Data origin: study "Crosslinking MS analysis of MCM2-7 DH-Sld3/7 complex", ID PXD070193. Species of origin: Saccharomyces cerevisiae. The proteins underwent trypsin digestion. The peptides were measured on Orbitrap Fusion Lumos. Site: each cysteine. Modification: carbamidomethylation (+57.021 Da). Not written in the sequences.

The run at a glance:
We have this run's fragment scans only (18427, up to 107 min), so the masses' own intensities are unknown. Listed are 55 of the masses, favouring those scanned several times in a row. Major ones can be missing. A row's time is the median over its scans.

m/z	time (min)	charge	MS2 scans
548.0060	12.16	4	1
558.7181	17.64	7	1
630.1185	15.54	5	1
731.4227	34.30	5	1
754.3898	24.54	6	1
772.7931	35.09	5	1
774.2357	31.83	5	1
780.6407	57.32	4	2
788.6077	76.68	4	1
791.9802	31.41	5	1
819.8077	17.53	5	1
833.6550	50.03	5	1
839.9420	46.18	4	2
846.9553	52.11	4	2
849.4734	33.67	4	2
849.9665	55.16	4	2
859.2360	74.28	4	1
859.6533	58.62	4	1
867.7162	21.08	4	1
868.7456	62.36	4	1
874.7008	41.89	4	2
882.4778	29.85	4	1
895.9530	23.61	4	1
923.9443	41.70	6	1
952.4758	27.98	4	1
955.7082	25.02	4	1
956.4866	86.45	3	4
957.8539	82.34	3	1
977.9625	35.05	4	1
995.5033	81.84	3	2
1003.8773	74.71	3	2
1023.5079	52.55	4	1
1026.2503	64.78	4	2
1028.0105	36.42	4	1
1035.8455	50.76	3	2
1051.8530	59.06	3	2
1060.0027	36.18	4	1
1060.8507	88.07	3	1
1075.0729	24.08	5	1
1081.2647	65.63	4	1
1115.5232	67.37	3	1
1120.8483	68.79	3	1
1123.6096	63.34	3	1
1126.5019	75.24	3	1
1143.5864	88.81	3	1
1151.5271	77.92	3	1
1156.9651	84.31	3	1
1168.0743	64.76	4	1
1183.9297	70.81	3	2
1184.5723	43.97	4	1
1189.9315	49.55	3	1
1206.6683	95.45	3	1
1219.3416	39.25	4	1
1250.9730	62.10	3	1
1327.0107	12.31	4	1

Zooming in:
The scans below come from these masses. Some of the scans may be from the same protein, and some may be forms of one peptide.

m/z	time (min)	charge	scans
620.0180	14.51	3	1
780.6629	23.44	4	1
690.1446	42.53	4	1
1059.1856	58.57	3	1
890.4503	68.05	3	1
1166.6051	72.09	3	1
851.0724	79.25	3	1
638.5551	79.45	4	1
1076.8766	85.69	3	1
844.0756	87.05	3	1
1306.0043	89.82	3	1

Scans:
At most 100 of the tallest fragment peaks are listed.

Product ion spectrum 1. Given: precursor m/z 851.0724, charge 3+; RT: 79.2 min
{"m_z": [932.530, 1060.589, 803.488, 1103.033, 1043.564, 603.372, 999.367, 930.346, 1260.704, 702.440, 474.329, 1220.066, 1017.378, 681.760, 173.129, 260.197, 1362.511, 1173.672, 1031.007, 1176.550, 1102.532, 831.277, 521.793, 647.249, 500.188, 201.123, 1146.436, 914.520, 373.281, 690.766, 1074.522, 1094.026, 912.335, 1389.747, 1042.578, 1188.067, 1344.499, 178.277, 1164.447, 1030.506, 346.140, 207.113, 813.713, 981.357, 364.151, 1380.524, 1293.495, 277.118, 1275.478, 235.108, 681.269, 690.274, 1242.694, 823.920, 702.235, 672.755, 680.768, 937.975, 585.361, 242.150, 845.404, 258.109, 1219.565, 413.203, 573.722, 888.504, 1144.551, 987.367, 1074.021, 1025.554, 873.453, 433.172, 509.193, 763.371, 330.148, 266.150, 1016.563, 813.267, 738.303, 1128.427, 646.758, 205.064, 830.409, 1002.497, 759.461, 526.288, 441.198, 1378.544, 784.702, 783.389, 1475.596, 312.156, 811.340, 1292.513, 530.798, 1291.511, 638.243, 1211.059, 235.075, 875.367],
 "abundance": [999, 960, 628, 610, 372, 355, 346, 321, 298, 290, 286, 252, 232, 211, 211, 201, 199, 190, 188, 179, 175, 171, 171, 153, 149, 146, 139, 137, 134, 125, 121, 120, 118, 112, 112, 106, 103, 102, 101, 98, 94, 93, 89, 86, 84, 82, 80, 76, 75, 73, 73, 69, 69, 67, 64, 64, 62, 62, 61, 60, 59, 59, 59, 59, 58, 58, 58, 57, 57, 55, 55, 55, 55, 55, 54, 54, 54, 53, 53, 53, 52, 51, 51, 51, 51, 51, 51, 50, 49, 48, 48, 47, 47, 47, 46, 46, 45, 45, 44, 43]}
Assignments:
260.197,y2
373.281,y3
474.329,y4
603.372,y5
702.440,y6
803.488,y7
932.530,y8
1060.589,y9
530.798,y9^2+
1173.672,y10
1260.704,y11
1030.506,y18^2+
1074.021,y19^2+
1102.532,y20^2+
1219.565,y22^2+
201.123,b2
1291.511,b12
1378.544,b13
585.361,y5-H2O
914.520,y8-H2O
1042.578,y9-H2O
1043.564,y9-NH3
521.793,y9-H2O^2+
1242.694,y11-H2O
1094.026,y20-NH3^2+
1211.059,y22-NH3^2+
330.148,b3-H2O
173.129,a2
845.404,parent-NH3^3+
205.064,internal-M(+15.99)G
207.113,internal-SF-CO
235.075,internal-SM(+15.99)
235.108,internal-SF
242.150,internal-LQ
258.109,internal-QE
1031.007,y18^2+ iso1
1074.522,y19^2+ iso1
1292.513,b12 iso1
Putative peptide: ISM(+15.99)GSGEEVSFESLQETVETLLK + a sodium ion in place of a proton (+21.982 Da) (site open) (confidence 90%)
Source protein: Mitochondrial morphogenesis protein SLD7 (SLD7, Q08457)

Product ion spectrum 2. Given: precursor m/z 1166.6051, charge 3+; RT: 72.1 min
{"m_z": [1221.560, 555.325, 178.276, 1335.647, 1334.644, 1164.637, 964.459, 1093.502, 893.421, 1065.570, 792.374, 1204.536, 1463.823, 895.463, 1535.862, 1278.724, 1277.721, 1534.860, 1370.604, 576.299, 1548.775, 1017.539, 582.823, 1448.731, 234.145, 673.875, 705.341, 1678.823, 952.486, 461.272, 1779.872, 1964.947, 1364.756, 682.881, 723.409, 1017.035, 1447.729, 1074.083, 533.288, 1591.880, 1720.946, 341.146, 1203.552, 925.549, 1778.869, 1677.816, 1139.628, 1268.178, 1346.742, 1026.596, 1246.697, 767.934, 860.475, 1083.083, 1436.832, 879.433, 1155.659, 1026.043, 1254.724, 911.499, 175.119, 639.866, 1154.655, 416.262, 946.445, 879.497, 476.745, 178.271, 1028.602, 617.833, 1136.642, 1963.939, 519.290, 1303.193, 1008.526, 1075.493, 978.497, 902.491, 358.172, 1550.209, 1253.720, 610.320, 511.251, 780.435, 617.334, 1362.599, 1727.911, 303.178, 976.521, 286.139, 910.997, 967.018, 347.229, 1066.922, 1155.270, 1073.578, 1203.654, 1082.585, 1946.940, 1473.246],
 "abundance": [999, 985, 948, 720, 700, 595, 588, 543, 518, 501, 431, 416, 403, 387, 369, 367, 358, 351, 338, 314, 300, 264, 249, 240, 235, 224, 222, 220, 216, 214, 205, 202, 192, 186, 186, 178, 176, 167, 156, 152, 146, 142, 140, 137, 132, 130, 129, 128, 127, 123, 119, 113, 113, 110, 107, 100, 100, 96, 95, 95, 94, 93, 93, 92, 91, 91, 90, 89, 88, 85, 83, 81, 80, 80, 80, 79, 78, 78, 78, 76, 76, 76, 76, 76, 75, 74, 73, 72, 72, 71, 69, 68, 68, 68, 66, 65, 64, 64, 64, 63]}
Assignments:
234.145,y2
347.229,y3
461.272,y4
576.299,y5
705.341,y6
792.374,y7
893.421,y8
964.459,y9
1093.502,y10
1221.560,y11
1334.644,y12
1447.729,y13
1548.775,y14
1677.816,y15
1778.869,y16
1963.939,y18
555.325,b5
780.435,b7
895.463,b8
952.486,b9
476.745,b9^2+
1065.570,b10
533.288,b10^2+
1164.637,b11
582.823,b11^2+
1277.721,b12
1364.756,b13
682.881,b13^2+
1463.823,b14
1534.860,b15
767.934,b15^2+
1591.880,b16
860.475,b17^2+
910.997,b18^2+
1026.043,b20^2+
1082.585,b21^2+
1303.193,b25^2+
946.445,y9-H2O
1075.493,y10-H2O
1203.552,y11-H2O
1204.536,y11-NH3
1346.742,b13-H2O
673.875,b13-H2O^2+
723.409,b14-H2O^2+
902.491,b18-NH3^2+
1017.035,b20-H2O^2+
1073.578,b21-H2O^2+
1136.642,a11
286.139,internal-GID
341.146,internal-DPQ
358.172,internal-AGQT
511.251,internal-PQDGL
610.320,internal-PQDGLV
911.499,b18^2+ iso1
1017.539,b20-H2O^2+ iso1
1083.083,b21^2+ iso1
1278.724,b12 iso1
1335.647,y12 iso1
1448.731,y13 iso1
1535.862,b15 iso1
1678.823,y15 iso1
1779.872,y16 iso1
Putative peptide: IRGIDPQDGLVLSVAGQTETLIQEATSEDNLSK (confidence 99%)
Source protein: Serine/threonine-protein kinase MEC1 (MEC1, P38111)

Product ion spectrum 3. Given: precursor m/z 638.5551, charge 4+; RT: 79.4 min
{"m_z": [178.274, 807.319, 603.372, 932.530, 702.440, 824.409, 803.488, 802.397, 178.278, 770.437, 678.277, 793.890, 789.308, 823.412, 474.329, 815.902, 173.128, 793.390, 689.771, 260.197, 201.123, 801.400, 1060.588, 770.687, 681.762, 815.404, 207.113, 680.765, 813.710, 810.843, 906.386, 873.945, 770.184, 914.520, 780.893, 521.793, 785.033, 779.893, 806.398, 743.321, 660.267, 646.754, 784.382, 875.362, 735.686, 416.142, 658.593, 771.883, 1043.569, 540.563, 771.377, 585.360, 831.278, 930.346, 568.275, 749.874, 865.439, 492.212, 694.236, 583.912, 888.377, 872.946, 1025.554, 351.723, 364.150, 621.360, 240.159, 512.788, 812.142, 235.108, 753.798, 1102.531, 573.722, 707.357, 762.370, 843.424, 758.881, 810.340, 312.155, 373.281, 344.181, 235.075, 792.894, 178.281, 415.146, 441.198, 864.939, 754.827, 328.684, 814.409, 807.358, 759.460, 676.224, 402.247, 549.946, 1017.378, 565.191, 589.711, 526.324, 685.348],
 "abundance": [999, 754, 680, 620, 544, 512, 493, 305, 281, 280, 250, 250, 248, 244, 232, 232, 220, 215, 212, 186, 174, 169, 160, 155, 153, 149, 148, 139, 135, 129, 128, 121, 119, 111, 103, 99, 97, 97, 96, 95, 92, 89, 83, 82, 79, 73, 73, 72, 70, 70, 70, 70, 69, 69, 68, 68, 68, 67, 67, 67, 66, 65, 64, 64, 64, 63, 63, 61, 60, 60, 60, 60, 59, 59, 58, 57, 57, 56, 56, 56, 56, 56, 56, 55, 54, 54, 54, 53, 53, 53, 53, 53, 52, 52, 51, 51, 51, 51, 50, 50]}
Same neutral mass as scan 1, at another charge and at about the same time. Shared peaks include that scan's y3, y4, y5, y6, y7, y8, y9 and y20^2+.
Assignments:
260.197,y2
373.281,y3
474.329,y4
603.372,y5
702.440,y6
351.723,y6^2+
803.488,y7
402.247,y7^2+
932.530,y8
1060.588,y9
823.412,y14^2+
872.946,y15^2+
1102.531,y20^2+
201.123,b2
492.212,b5
678.277,b7
807.319,b8
906.386,b9
585.360,y5-H2O
914.520,y8-H2O
1043.569,y9-NH3
521.793,y9-H2O^2+
814.409,y14-H2O^2+
660.267,b7-H2O
743.321,b8-CH4SO
789.308,b8-H2O
888.377,b9-H2O
173.128,a2
207.113,internal-SF-CO
235.075,internal-SM(+15.99)
235.108,internal-SF
344.181,internal-ETL
Putative peptide: ISM(+15.99)GSGEEVSFESLQETVETLLK and a sodium ion in place of a proton (+21.982 Da), position not fixed by the fragments (confidence 90%)
Source protein: Mitochondrial morphogenesis protein SLD7 (SLD7, Q08457)

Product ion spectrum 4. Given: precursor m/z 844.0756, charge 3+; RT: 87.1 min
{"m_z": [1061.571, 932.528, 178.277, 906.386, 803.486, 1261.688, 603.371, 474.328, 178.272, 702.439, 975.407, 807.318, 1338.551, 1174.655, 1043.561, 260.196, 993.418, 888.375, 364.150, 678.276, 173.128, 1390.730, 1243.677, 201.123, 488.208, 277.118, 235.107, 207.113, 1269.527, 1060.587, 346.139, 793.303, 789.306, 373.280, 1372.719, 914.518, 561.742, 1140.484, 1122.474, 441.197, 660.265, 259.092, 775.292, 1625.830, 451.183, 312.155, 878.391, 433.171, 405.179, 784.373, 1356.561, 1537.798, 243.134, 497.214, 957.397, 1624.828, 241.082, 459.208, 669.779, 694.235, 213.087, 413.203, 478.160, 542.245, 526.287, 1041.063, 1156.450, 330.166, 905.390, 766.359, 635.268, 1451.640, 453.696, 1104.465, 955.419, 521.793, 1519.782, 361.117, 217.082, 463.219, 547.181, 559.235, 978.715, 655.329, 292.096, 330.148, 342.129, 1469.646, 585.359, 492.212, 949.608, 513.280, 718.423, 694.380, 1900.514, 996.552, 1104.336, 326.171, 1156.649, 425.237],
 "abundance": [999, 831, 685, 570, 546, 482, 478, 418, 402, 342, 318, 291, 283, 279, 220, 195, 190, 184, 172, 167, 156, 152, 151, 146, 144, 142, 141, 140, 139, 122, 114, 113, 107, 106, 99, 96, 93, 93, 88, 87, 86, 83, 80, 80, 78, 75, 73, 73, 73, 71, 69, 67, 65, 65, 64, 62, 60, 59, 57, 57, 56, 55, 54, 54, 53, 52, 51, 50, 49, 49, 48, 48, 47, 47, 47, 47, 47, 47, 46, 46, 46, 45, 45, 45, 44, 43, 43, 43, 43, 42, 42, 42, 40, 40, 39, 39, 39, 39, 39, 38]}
Against scan 3, this peptide measures about 20.99 Da lighter. Recurring here: scan 3's b9, y2, y3, y4, y5, y6, y7 and y8.
Assignments:
260.196,y2
373.280,y3
474.328,y4
603.371,y5
702.439,y6
803.486,y7
932.528,y8
1061.571,y9
1174.655,y10
1261.688,y11
1390.730,y12
1537.798,y13
1624.828,y14
201.123,b2
405.179,b4
492.212,b5
678.276,b7
807.318,b8
906.386,b9
993.418,b10
1140.484,b11
1269.527,b12
1356.561,b13
1469.646,b14
585.359,y5-H2O
914.518,y8-H2O
1043.561,y9-H2O
1156.649,y10-H2O
1243.677,y11-H2O
1372.719,y12-H2O
1519.782,y13-H2O
330.148,b3-H2O
660.265,b7-H2O
789.306,b8-H2O
888.375,b9-H2O
975.407,b10-H2O
1122.474,b11-H2O
1338.551,b13-H2O
1451.640,b14-H2O
173.128,a2
878.391,a9
207.113,internal-SF-CO
217.082,internal-ES
235.107,internal-SF
241.082,internal-EE-H2O
243.134,internal-LQ(+0.98)
259.092,internal-EE
277.118,internal-FE
292.096,internal-SM(+15.99)G
312.155,internal-ESL-H2O
330.166,internal-ESL
346.139,internal-SFE-H2O
364.150,internal-SFE
451.183,internal-SFES
459.208,internal-ESLQ(+0.98)
463.219,internal-EVSF
1625.830,y14 iso1
Putative peptide: ISM(+15.99)GSGEEVSFESLQ(+0.98)ETVETLLK (confidence 99%)
Source protein: Mitochondrial morphogenesis protein SLD7 (SLD7, Q08457)

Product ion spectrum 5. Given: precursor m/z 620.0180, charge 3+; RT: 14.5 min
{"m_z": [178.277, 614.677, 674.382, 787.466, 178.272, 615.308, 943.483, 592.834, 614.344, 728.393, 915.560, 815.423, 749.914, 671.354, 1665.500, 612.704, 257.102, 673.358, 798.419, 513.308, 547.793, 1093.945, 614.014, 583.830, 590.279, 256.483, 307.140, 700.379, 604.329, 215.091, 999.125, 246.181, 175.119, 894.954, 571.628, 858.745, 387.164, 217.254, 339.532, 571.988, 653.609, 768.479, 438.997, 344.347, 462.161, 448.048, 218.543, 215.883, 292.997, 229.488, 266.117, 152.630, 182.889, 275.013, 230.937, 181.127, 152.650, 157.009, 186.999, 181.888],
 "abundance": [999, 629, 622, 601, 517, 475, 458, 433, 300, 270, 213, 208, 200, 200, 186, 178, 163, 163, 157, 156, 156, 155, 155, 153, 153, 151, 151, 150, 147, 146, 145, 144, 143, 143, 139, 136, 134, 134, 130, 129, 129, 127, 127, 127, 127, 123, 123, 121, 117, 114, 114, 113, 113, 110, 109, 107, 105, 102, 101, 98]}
Assignments:
246.181,y2
674.382,y6
787.466,y7
915.560,y8
615.308,b5
728.393,b6
815.423,b7
943.483,b8
592.834,b10^2+
700.379,b12^2+
749.914,b13^2+
513.308,y9-H2O^2+
583.830,b10-H2O^2+
798.419,b14-NH3^2+
614.014,parent-H2O^3+
614.344,parent-NH3^3+
614.677,parent-NH3^3+ iso1
Putative peptide: LRESEISQKLTNVNVK (confidence 99%)
Source protein: Structural maintenance of chromosomes protein 3 (SMC3, P47037)

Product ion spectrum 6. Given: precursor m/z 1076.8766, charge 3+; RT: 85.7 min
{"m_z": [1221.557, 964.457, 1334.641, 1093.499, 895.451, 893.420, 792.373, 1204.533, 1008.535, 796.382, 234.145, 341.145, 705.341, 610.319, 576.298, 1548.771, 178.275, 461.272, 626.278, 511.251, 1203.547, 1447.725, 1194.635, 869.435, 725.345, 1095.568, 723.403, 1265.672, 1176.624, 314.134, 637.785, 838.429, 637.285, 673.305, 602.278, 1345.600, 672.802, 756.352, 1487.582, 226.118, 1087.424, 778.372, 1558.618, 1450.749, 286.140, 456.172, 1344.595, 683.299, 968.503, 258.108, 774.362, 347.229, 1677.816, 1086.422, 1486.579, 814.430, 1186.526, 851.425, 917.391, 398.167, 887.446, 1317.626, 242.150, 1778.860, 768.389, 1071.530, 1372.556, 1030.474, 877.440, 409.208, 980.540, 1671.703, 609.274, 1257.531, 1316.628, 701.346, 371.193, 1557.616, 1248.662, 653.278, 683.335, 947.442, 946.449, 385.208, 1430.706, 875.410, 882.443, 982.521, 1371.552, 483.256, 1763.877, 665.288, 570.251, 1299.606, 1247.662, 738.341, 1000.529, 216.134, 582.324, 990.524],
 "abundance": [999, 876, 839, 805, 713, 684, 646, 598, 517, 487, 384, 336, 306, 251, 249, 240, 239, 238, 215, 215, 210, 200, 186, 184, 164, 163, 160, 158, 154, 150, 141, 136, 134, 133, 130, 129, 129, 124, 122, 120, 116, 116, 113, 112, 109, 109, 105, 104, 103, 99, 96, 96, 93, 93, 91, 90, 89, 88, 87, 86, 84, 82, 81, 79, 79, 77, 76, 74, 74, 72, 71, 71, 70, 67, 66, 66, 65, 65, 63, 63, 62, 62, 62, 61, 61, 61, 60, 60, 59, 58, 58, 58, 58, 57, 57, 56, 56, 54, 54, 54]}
Compared with scan 2, this peptide measures about 269.19 Da lighter. The peaks in common include scan 2's y9, y10, y11, y12, y13, y14, y15 and y16. Shifted by that mass: that scan's b5 to 286.140 (b3 here), b7 to 511.251 (b5 here), b8 to 626.278 (b6 here), b9 to 683.299 (b7 here), b10 to 796.382 (b8 here).
Assignments:
234.145,y2
347.229,y3
461.272,y4
576.298,y5
705.341,y6
792.373,y7
893.420,y8
964.457,y9
1093.499,y10
1221.557,y11
1334.641,y12
1447.725,y13
1548.771,y14
1677.816,y15
1778.860,y16
286.140,b3
511.251,b5
626.278,b6
683.299,b7
796.382,b8
895.451,b9
1008.535,b10
1095.568,b11
1194.635,b12
1265.672,b13
1450.749,b15
216.134,y2-H2O
774.362,y7-H2O
875.410,y8-H2O
946.449,y9-H2O
1203.547,y11-H2O
1204.533,y11-NH3
602.278,y11-H2O^2+
1316.628,y12-H2O
1317.626,y12-NH3
1430.706,y13-NH3
665.288,b7-H2O
778.372,b8-H2O
877.440,b9-H2O
990.524,b10-H2O
1176.624,b12-H2O
1247.662,b13-H2O
1763.877,b18-H2O
483.256,a5
768.389,a8
980.540,a10
226.118,internal-PQ
242.150,internal-IQ
258.108,internal-QE
341.145,internal-DPQ
371.193,internal-IQE
385.208,internal-DGLV
398.167,internal-PQDG
456.172,internal-DPQD
610.319,internal-PQDGLV
1248.662,b13-H2O iso1
Putative peptide: GIDPQDGLVLSVAGQTETLIQEATSEDNLSK (confidence 99%)
Source protein: Serine/threonine-protein kinase MEC1 (MEC1, P38111)

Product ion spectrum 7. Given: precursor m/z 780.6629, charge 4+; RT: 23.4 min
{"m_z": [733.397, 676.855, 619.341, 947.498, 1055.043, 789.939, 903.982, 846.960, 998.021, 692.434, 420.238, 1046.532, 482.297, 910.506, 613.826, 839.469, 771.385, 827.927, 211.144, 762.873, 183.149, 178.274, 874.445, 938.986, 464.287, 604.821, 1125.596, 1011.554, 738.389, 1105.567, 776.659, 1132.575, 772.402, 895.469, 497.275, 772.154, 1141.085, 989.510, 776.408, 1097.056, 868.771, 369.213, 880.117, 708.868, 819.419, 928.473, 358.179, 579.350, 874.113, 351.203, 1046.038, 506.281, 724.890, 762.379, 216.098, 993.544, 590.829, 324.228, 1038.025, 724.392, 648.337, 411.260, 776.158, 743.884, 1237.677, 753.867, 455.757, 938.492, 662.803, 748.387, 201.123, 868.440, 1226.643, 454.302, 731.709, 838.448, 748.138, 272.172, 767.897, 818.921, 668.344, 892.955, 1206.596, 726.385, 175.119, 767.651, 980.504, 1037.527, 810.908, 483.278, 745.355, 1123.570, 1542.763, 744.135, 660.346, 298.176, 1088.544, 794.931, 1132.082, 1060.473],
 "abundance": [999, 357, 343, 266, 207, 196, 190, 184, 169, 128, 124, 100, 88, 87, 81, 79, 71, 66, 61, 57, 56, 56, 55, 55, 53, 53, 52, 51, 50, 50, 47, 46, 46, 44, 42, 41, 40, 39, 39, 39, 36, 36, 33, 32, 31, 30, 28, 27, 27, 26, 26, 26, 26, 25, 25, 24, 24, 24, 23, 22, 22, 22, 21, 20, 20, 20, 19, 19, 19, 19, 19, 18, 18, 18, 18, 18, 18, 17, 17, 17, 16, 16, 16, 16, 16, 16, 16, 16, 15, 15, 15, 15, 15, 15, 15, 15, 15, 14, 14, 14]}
Assignments:
175.119,y1
272.172,y2
590.829,y11^2+
1237.677,y12
619.341,y12^2+
676.855,y13^2+
733.397,y14^2+
789.939,y15^2+
846.960,y16^2+
903.982,y17^2+
947.498,y18^2+
998.021,y19^2+
1055.043,y20^2+
1105.567,y21^2+
1141.085,y22^2+
880.117,y25^3+
211.144,b2
324.228,b3
411.260,b4
482.297,b5
579.350,b6
692.434,b7
839.469,b8
910.506,b9
1011.554,b10
1125.596,b11
1226.643,b12
668.344,y13-NH3^2+
724.392,y14-H2O^2+
724.890,y14-NH3^2+
838.448,y16-NH3^2+
895.469,y17-NH3^2+
938.492,y18-H2O^2+
938.986,y18-NH3^2+
989.510,y19-NH3^2+
1046.038,y20-H2O^2+
1046.532,y20-NH3^2+
1097.056,y21-NH3^2+
1132.082,y22-H2O^2+
1132.575,y22-NH3^2+
464.287,b5-H2O
993.544,b10-H2O
183.149,a2
454.302,a5
776.158,parent-H2O^4+
776.408,parent-NH3^4+
201.123,internal-LS
216.098,internal-TN
298.176,internal-PLS
358.179,internal-PLM(+15.99)
369.213,internal-PLSA
776.659,parent-NH3^4+ iso1
Putative peptide: IPLSAPLM(+15.99)ATNTSNNILDGGGTSISIHRPR (confidence 65%) or PILSAPLM(+15.99)ATNTSNNILDGGGTSISIHRPR (confidence 30%)
Source protein: 6-phosphofructo-2-kinase 1 (PFK26, P40433), if the peptide is right

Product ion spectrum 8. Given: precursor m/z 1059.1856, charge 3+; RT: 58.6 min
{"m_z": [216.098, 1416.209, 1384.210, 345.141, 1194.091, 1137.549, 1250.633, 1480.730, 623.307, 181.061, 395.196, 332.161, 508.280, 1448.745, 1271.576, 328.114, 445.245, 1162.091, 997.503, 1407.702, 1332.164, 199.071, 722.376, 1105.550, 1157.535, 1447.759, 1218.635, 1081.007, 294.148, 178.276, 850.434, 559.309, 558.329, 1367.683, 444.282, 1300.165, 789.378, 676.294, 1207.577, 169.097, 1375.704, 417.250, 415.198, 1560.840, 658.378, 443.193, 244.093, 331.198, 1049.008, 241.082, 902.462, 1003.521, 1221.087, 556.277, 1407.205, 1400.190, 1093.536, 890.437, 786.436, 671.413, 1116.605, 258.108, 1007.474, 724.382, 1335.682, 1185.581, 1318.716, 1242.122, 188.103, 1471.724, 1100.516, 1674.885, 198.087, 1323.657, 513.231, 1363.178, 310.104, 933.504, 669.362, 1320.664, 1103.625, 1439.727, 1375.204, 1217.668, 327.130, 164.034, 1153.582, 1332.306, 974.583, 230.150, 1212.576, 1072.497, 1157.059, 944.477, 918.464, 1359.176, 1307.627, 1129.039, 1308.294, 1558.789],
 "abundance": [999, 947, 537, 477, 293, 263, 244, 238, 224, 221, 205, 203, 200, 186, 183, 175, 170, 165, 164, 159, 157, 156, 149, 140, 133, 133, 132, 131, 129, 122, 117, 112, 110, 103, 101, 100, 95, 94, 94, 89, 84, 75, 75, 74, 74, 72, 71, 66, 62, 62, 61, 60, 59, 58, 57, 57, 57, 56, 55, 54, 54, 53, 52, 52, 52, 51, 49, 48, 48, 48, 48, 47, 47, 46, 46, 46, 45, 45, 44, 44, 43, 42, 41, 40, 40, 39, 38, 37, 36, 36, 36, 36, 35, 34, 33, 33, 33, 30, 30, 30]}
Assignments:
294.148,y2
395.196,y3
508.280,y4
623.307,y5
722.376,y6
850.434,y7
997.503,y8
1157.535,y9
1271.576,y10
1007.474,y16^2+
1081.007,y17^2+
1137.549,y18^2+
1194.091,y19^2+
1250.633,y20^2+
1332.164,y21^2+
1367.683,y22^2+
1416.209,y23^2+
1480.730,y24^2+
216.098,b2
345.141,b3
513.231,b5
676.294,b6
789.378,b7
902.462,b8
1318.716,b11
1447.759,b12
724.382,b12^2+
230.150,y2-CH4SO
331.198,y3-CH4SO
444.282,y4-CH4SO
559.309,y5-CH4SO
658.378,y6-CH4SO
786.436,y7-CH4SO
933.504,y8-CH4SO
1093.536,y9-CH4SO
1207.577,y10-CH4SO
1320.664,y11-CH4SO
1049.008,y17-CH4SO^2+
1072.497,y17-NH3^2+
1105.550,y18-CH4SO^2+
1129.039,y18-NH3^2+
1162.091,y19-CH4SO^2+
1185.581,y19-NH3^2+
1218.635,y20-CH4SO^2+
1242.122,y20-NH3^2+
1300.165,y21-CH4SO^2+
1323.657,y21-NH3^2+
1335.682,y22-CH4SO^2+
1359.176,y22-NH3^2+
1384.210,y23-CH4SO^2+
1407.205,y23-H2O^2+
1407.702,y23-NH3^2+
1471.724,y24-H2O^2+
198.087,b2-H2O
199.071,b2-NH3
327.130,b3-H2O
328.114,b3-NH3
944.477,b16-NH3^2+
188.103,a2
169.097,internal-PA
244.093,internal-EN
258.108,internal-QE
332.161,internal-PAY
445.245,internal-PAYL
558.329,internal-PAYLI
671.413,internal-PAYLII
Putative peptide: SQEPAYLIIFRENTELNCFQVDLTM(+15.99)K (confidence 99%)
Source protein: Mitochondrial morphogenesis protein SLD7 (SLD7, Q08457)

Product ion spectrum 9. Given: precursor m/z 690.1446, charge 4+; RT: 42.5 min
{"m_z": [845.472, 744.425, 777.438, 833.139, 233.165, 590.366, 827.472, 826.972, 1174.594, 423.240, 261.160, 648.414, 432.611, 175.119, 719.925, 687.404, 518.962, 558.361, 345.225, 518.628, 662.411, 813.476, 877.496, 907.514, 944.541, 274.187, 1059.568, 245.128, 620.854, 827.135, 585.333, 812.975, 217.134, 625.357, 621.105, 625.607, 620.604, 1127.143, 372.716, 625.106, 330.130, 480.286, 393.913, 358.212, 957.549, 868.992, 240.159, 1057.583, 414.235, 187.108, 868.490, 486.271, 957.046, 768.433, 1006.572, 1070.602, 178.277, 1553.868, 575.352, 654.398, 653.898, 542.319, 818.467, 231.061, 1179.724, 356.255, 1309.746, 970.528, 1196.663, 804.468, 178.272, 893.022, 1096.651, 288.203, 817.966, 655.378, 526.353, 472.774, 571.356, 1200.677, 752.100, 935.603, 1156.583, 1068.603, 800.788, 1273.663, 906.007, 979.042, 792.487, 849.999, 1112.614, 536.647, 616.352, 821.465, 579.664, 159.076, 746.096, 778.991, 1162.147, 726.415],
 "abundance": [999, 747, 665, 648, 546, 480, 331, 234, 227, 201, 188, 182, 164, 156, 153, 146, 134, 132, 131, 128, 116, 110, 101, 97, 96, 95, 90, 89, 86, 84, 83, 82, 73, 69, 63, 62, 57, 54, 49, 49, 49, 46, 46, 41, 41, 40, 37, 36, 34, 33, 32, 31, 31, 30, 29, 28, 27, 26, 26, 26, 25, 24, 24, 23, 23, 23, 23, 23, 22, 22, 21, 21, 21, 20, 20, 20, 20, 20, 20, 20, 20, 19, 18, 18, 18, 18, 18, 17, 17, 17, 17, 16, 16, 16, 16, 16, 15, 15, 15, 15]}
Assignments: -
Putative peptide: unassigned

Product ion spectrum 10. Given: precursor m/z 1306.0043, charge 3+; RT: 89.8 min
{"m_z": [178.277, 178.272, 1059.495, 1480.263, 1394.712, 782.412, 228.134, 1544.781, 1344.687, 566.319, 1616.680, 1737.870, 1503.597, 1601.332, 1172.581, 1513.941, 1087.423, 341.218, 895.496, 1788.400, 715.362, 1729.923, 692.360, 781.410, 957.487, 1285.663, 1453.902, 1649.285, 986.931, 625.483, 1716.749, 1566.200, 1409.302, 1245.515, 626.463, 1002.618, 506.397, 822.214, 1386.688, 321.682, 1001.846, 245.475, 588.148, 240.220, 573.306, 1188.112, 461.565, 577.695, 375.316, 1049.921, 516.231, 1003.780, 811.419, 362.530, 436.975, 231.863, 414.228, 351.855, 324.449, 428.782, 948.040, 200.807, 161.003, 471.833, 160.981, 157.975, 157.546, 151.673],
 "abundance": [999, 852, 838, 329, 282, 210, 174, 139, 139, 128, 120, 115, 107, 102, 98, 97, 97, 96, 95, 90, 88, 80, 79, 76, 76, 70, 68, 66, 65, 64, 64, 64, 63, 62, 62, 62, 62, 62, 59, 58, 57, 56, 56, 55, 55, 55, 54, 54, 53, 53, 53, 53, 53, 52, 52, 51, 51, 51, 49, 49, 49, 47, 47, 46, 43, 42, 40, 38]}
Assignments:
1059.495,y9
1172.581,y10
1285.663,y11
1344.687,y24^2+
1480.263,y27^2+
1544.781,y28^2+
1601.332,y29^2+
1737.870,y32^2+
1788.400,y33^2+
228.134,b2
341.218,b3
715.362,b7
957.487,b9
1386.688,y25-NH3^2+
811.419,b8-NH3
Putative peptide: LNITSDALEGITTTIDSLN(+0.98)AELESKLIPQENDLESK (confidence 65%) or another sequence or form (confidence 35%)
Source protein: Structural maintenance of chromosomes protein 3 (SMC3, P47037), if the peptide is right

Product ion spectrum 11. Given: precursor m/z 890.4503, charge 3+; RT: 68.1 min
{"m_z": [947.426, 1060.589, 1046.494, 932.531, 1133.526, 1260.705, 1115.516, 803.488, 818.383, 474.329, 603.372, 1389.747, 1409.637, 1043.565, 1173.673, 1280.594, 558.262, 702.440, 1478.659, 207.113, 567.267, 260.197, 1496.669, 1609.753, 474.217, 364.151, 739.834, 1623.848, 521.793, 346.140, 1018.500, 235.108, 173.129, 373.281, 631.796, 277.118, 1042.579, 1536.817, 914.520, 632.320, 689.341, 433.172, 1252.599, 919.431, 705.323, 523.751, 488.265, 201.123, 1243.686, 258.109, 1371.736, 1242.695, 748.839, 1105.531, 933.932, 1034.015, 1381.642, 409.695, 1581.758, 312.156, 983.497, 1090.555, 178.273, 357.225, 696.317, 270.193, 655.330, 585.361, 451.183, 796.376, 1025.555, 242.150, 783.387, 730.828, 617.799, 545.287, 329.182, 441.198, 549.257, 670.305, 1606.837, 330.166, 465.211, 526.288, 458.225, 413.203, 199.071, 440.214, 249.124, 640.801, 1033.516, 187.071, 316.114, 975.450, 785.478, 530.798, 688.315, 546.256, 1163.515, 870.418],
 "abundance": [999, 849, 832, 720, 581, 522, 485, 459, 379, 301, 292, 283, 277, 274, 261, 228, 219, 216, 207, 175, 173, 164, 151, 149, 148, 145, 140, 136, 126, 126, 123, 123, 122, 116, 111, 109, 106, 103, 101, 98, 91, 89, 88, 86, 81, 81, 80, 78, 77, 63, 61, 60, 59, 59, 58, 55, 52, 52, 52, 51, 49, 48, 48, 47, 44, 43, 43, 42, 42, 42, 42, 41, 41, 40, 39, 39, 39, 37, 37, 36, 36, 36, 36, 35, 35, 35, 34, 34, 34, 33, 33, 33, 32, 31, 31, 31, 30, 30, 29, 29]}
Relative to scan 1, this peptide measures about 118.13 Da heavier. The peaks in common include scan 1's y5, y6, y7, y8, y9, y9^2+, y10 and y11. Moved by the same mass: scan 1's b12 to 1409.637 (b13 here), b13 to 1496.669 (b14 here).
Assignments:
260.197,y2
373.281,y3
474.329,y4
603.372,y5
702.440,y6
803.488,y7
932.531,y8
1060.589,y9
530.798,y9^2+
1173.673,y10
1260.705,y11
1389.747,y12
1536.817,y13
1623.848,y14
270.193,b2
357.225,b3
488.265,b4
545.287,b5
632.320,b6
689.341,b7
818.383,b8
409.695,b8^2+
947.426,b9
474.217,b9^2+
1046.494,b10
523.751,b10^2+
1133.526,b11
567.267,b11^2+
1280.594,b12
640.801,b12^2+
1409.637,b13
705.323,b13^2+
1496.669,b14
748.839,b14^2+
1609.753,b15
933.932,b17^2+
585.361,y5-H2O
785.478,y7-H2O
914.520,y8-H2O
1042.579,y9-H2O
1043.565,y9-NH3
521.793,y9-H2O^2+
1242.695,y11-H2O
1243.686,y11-NH3
1371.736,y12-H2O
465.211,b9-H2O^2+
1115.516,b11-H2O
558.262,b11-H2O^2+
631.796,b12-H2O^2+
696.317,b13-H2O^2+
1478.659,b14-H2O
739.834,b14-H2O^2+
796.376,b15-H2O^2+
975.450,b18-H2O^2+
919.431,a9
1018.500,a10
1105.531,a11
1252.599,a12
1381.642,a13
1581.758,a15
173.129,internal-IS-CO
187.071,internal-GE
201.123,internal-IS
207.113,internal-SF-CO
235.108,internal-SF
242.150,internal-LQ
249.124,internal-FE-CO
258.109,internal-QE
277.118,internal-FE
312.156,internal-ESL-H2O
316.114,internal-GEE
329.182,internal-SLQ
330.166,internal-ESL
346.140,internal-SFE-H2O
364.151,internal-SFE
451.183,internal-SFES
458.225,internal-ESLQ
Putative peptide: RISMGSGEEVSFESLQETVETLLK (confidence 99%)
Source protein: Mitochondrial morphogenesis protein SLD7 (SLD7, Q08457)

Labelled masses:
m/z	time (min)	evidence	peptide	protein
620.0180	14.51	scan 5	LRESEISQKLTNVNVK	SMC3
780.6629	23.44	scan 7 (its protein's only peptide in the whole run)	IPLSAPLM(+15.99)ATNTSNNILDGGGTSISIHRPR (uncertain)	PFK26, if the peptide is right (rests on one peptide)
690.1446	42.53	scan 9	no label	-
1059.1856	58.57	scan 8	SQEPAYLIIFRENTELNCFQVDLTM(+15.99)K	SLD7
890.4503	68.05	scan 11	RISMGSGEEVSFESLQETVETLLK	SLD7
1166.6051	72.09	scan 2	IRGIDPQDGLVLSVAGQTETLIQEATSEDNLSK	MEC1
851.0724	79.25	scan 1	ISM(+15.99)GSGEEVSFESLQETVETLLK + a sodium ion in place of a proton (+21.982 Da) (site open)	SLD7
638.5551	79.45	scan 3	ISM(+15.99)GSGEEVSFESLQETVETLLK plus a sodium ion in place of a proton (+21.982 Da), site not determined	SLD7
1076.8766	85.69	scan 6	GIDPQDGLVLSVAGQTETLIQEATSEDNLSK	MEC1
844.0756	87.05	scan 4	ISM(+15.99)GSGEEVSFESLQ(+0.98)ETVETLLK	SLD7
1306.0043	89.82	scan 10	LNITSDALEGITTTIDSLN(+0.98)AELESKLIPQENDLESK (uncertain)	SMC3, if the peptide is right

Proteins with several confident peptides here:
- Scans 1, 3, 4, 8 and 11: 3 peptides of Mitochondrial morphogenesis protein SLD7 (SLD7, Q08457). These scans cover residues 101-126 and 229-252 of its 257 residues.
- Scans 2 and 6: 2 peptides of Serine/threonine-protein kinase MEC1 (MEC1, P38111). These scans cover residues 2327-2359 of its 2368 residues.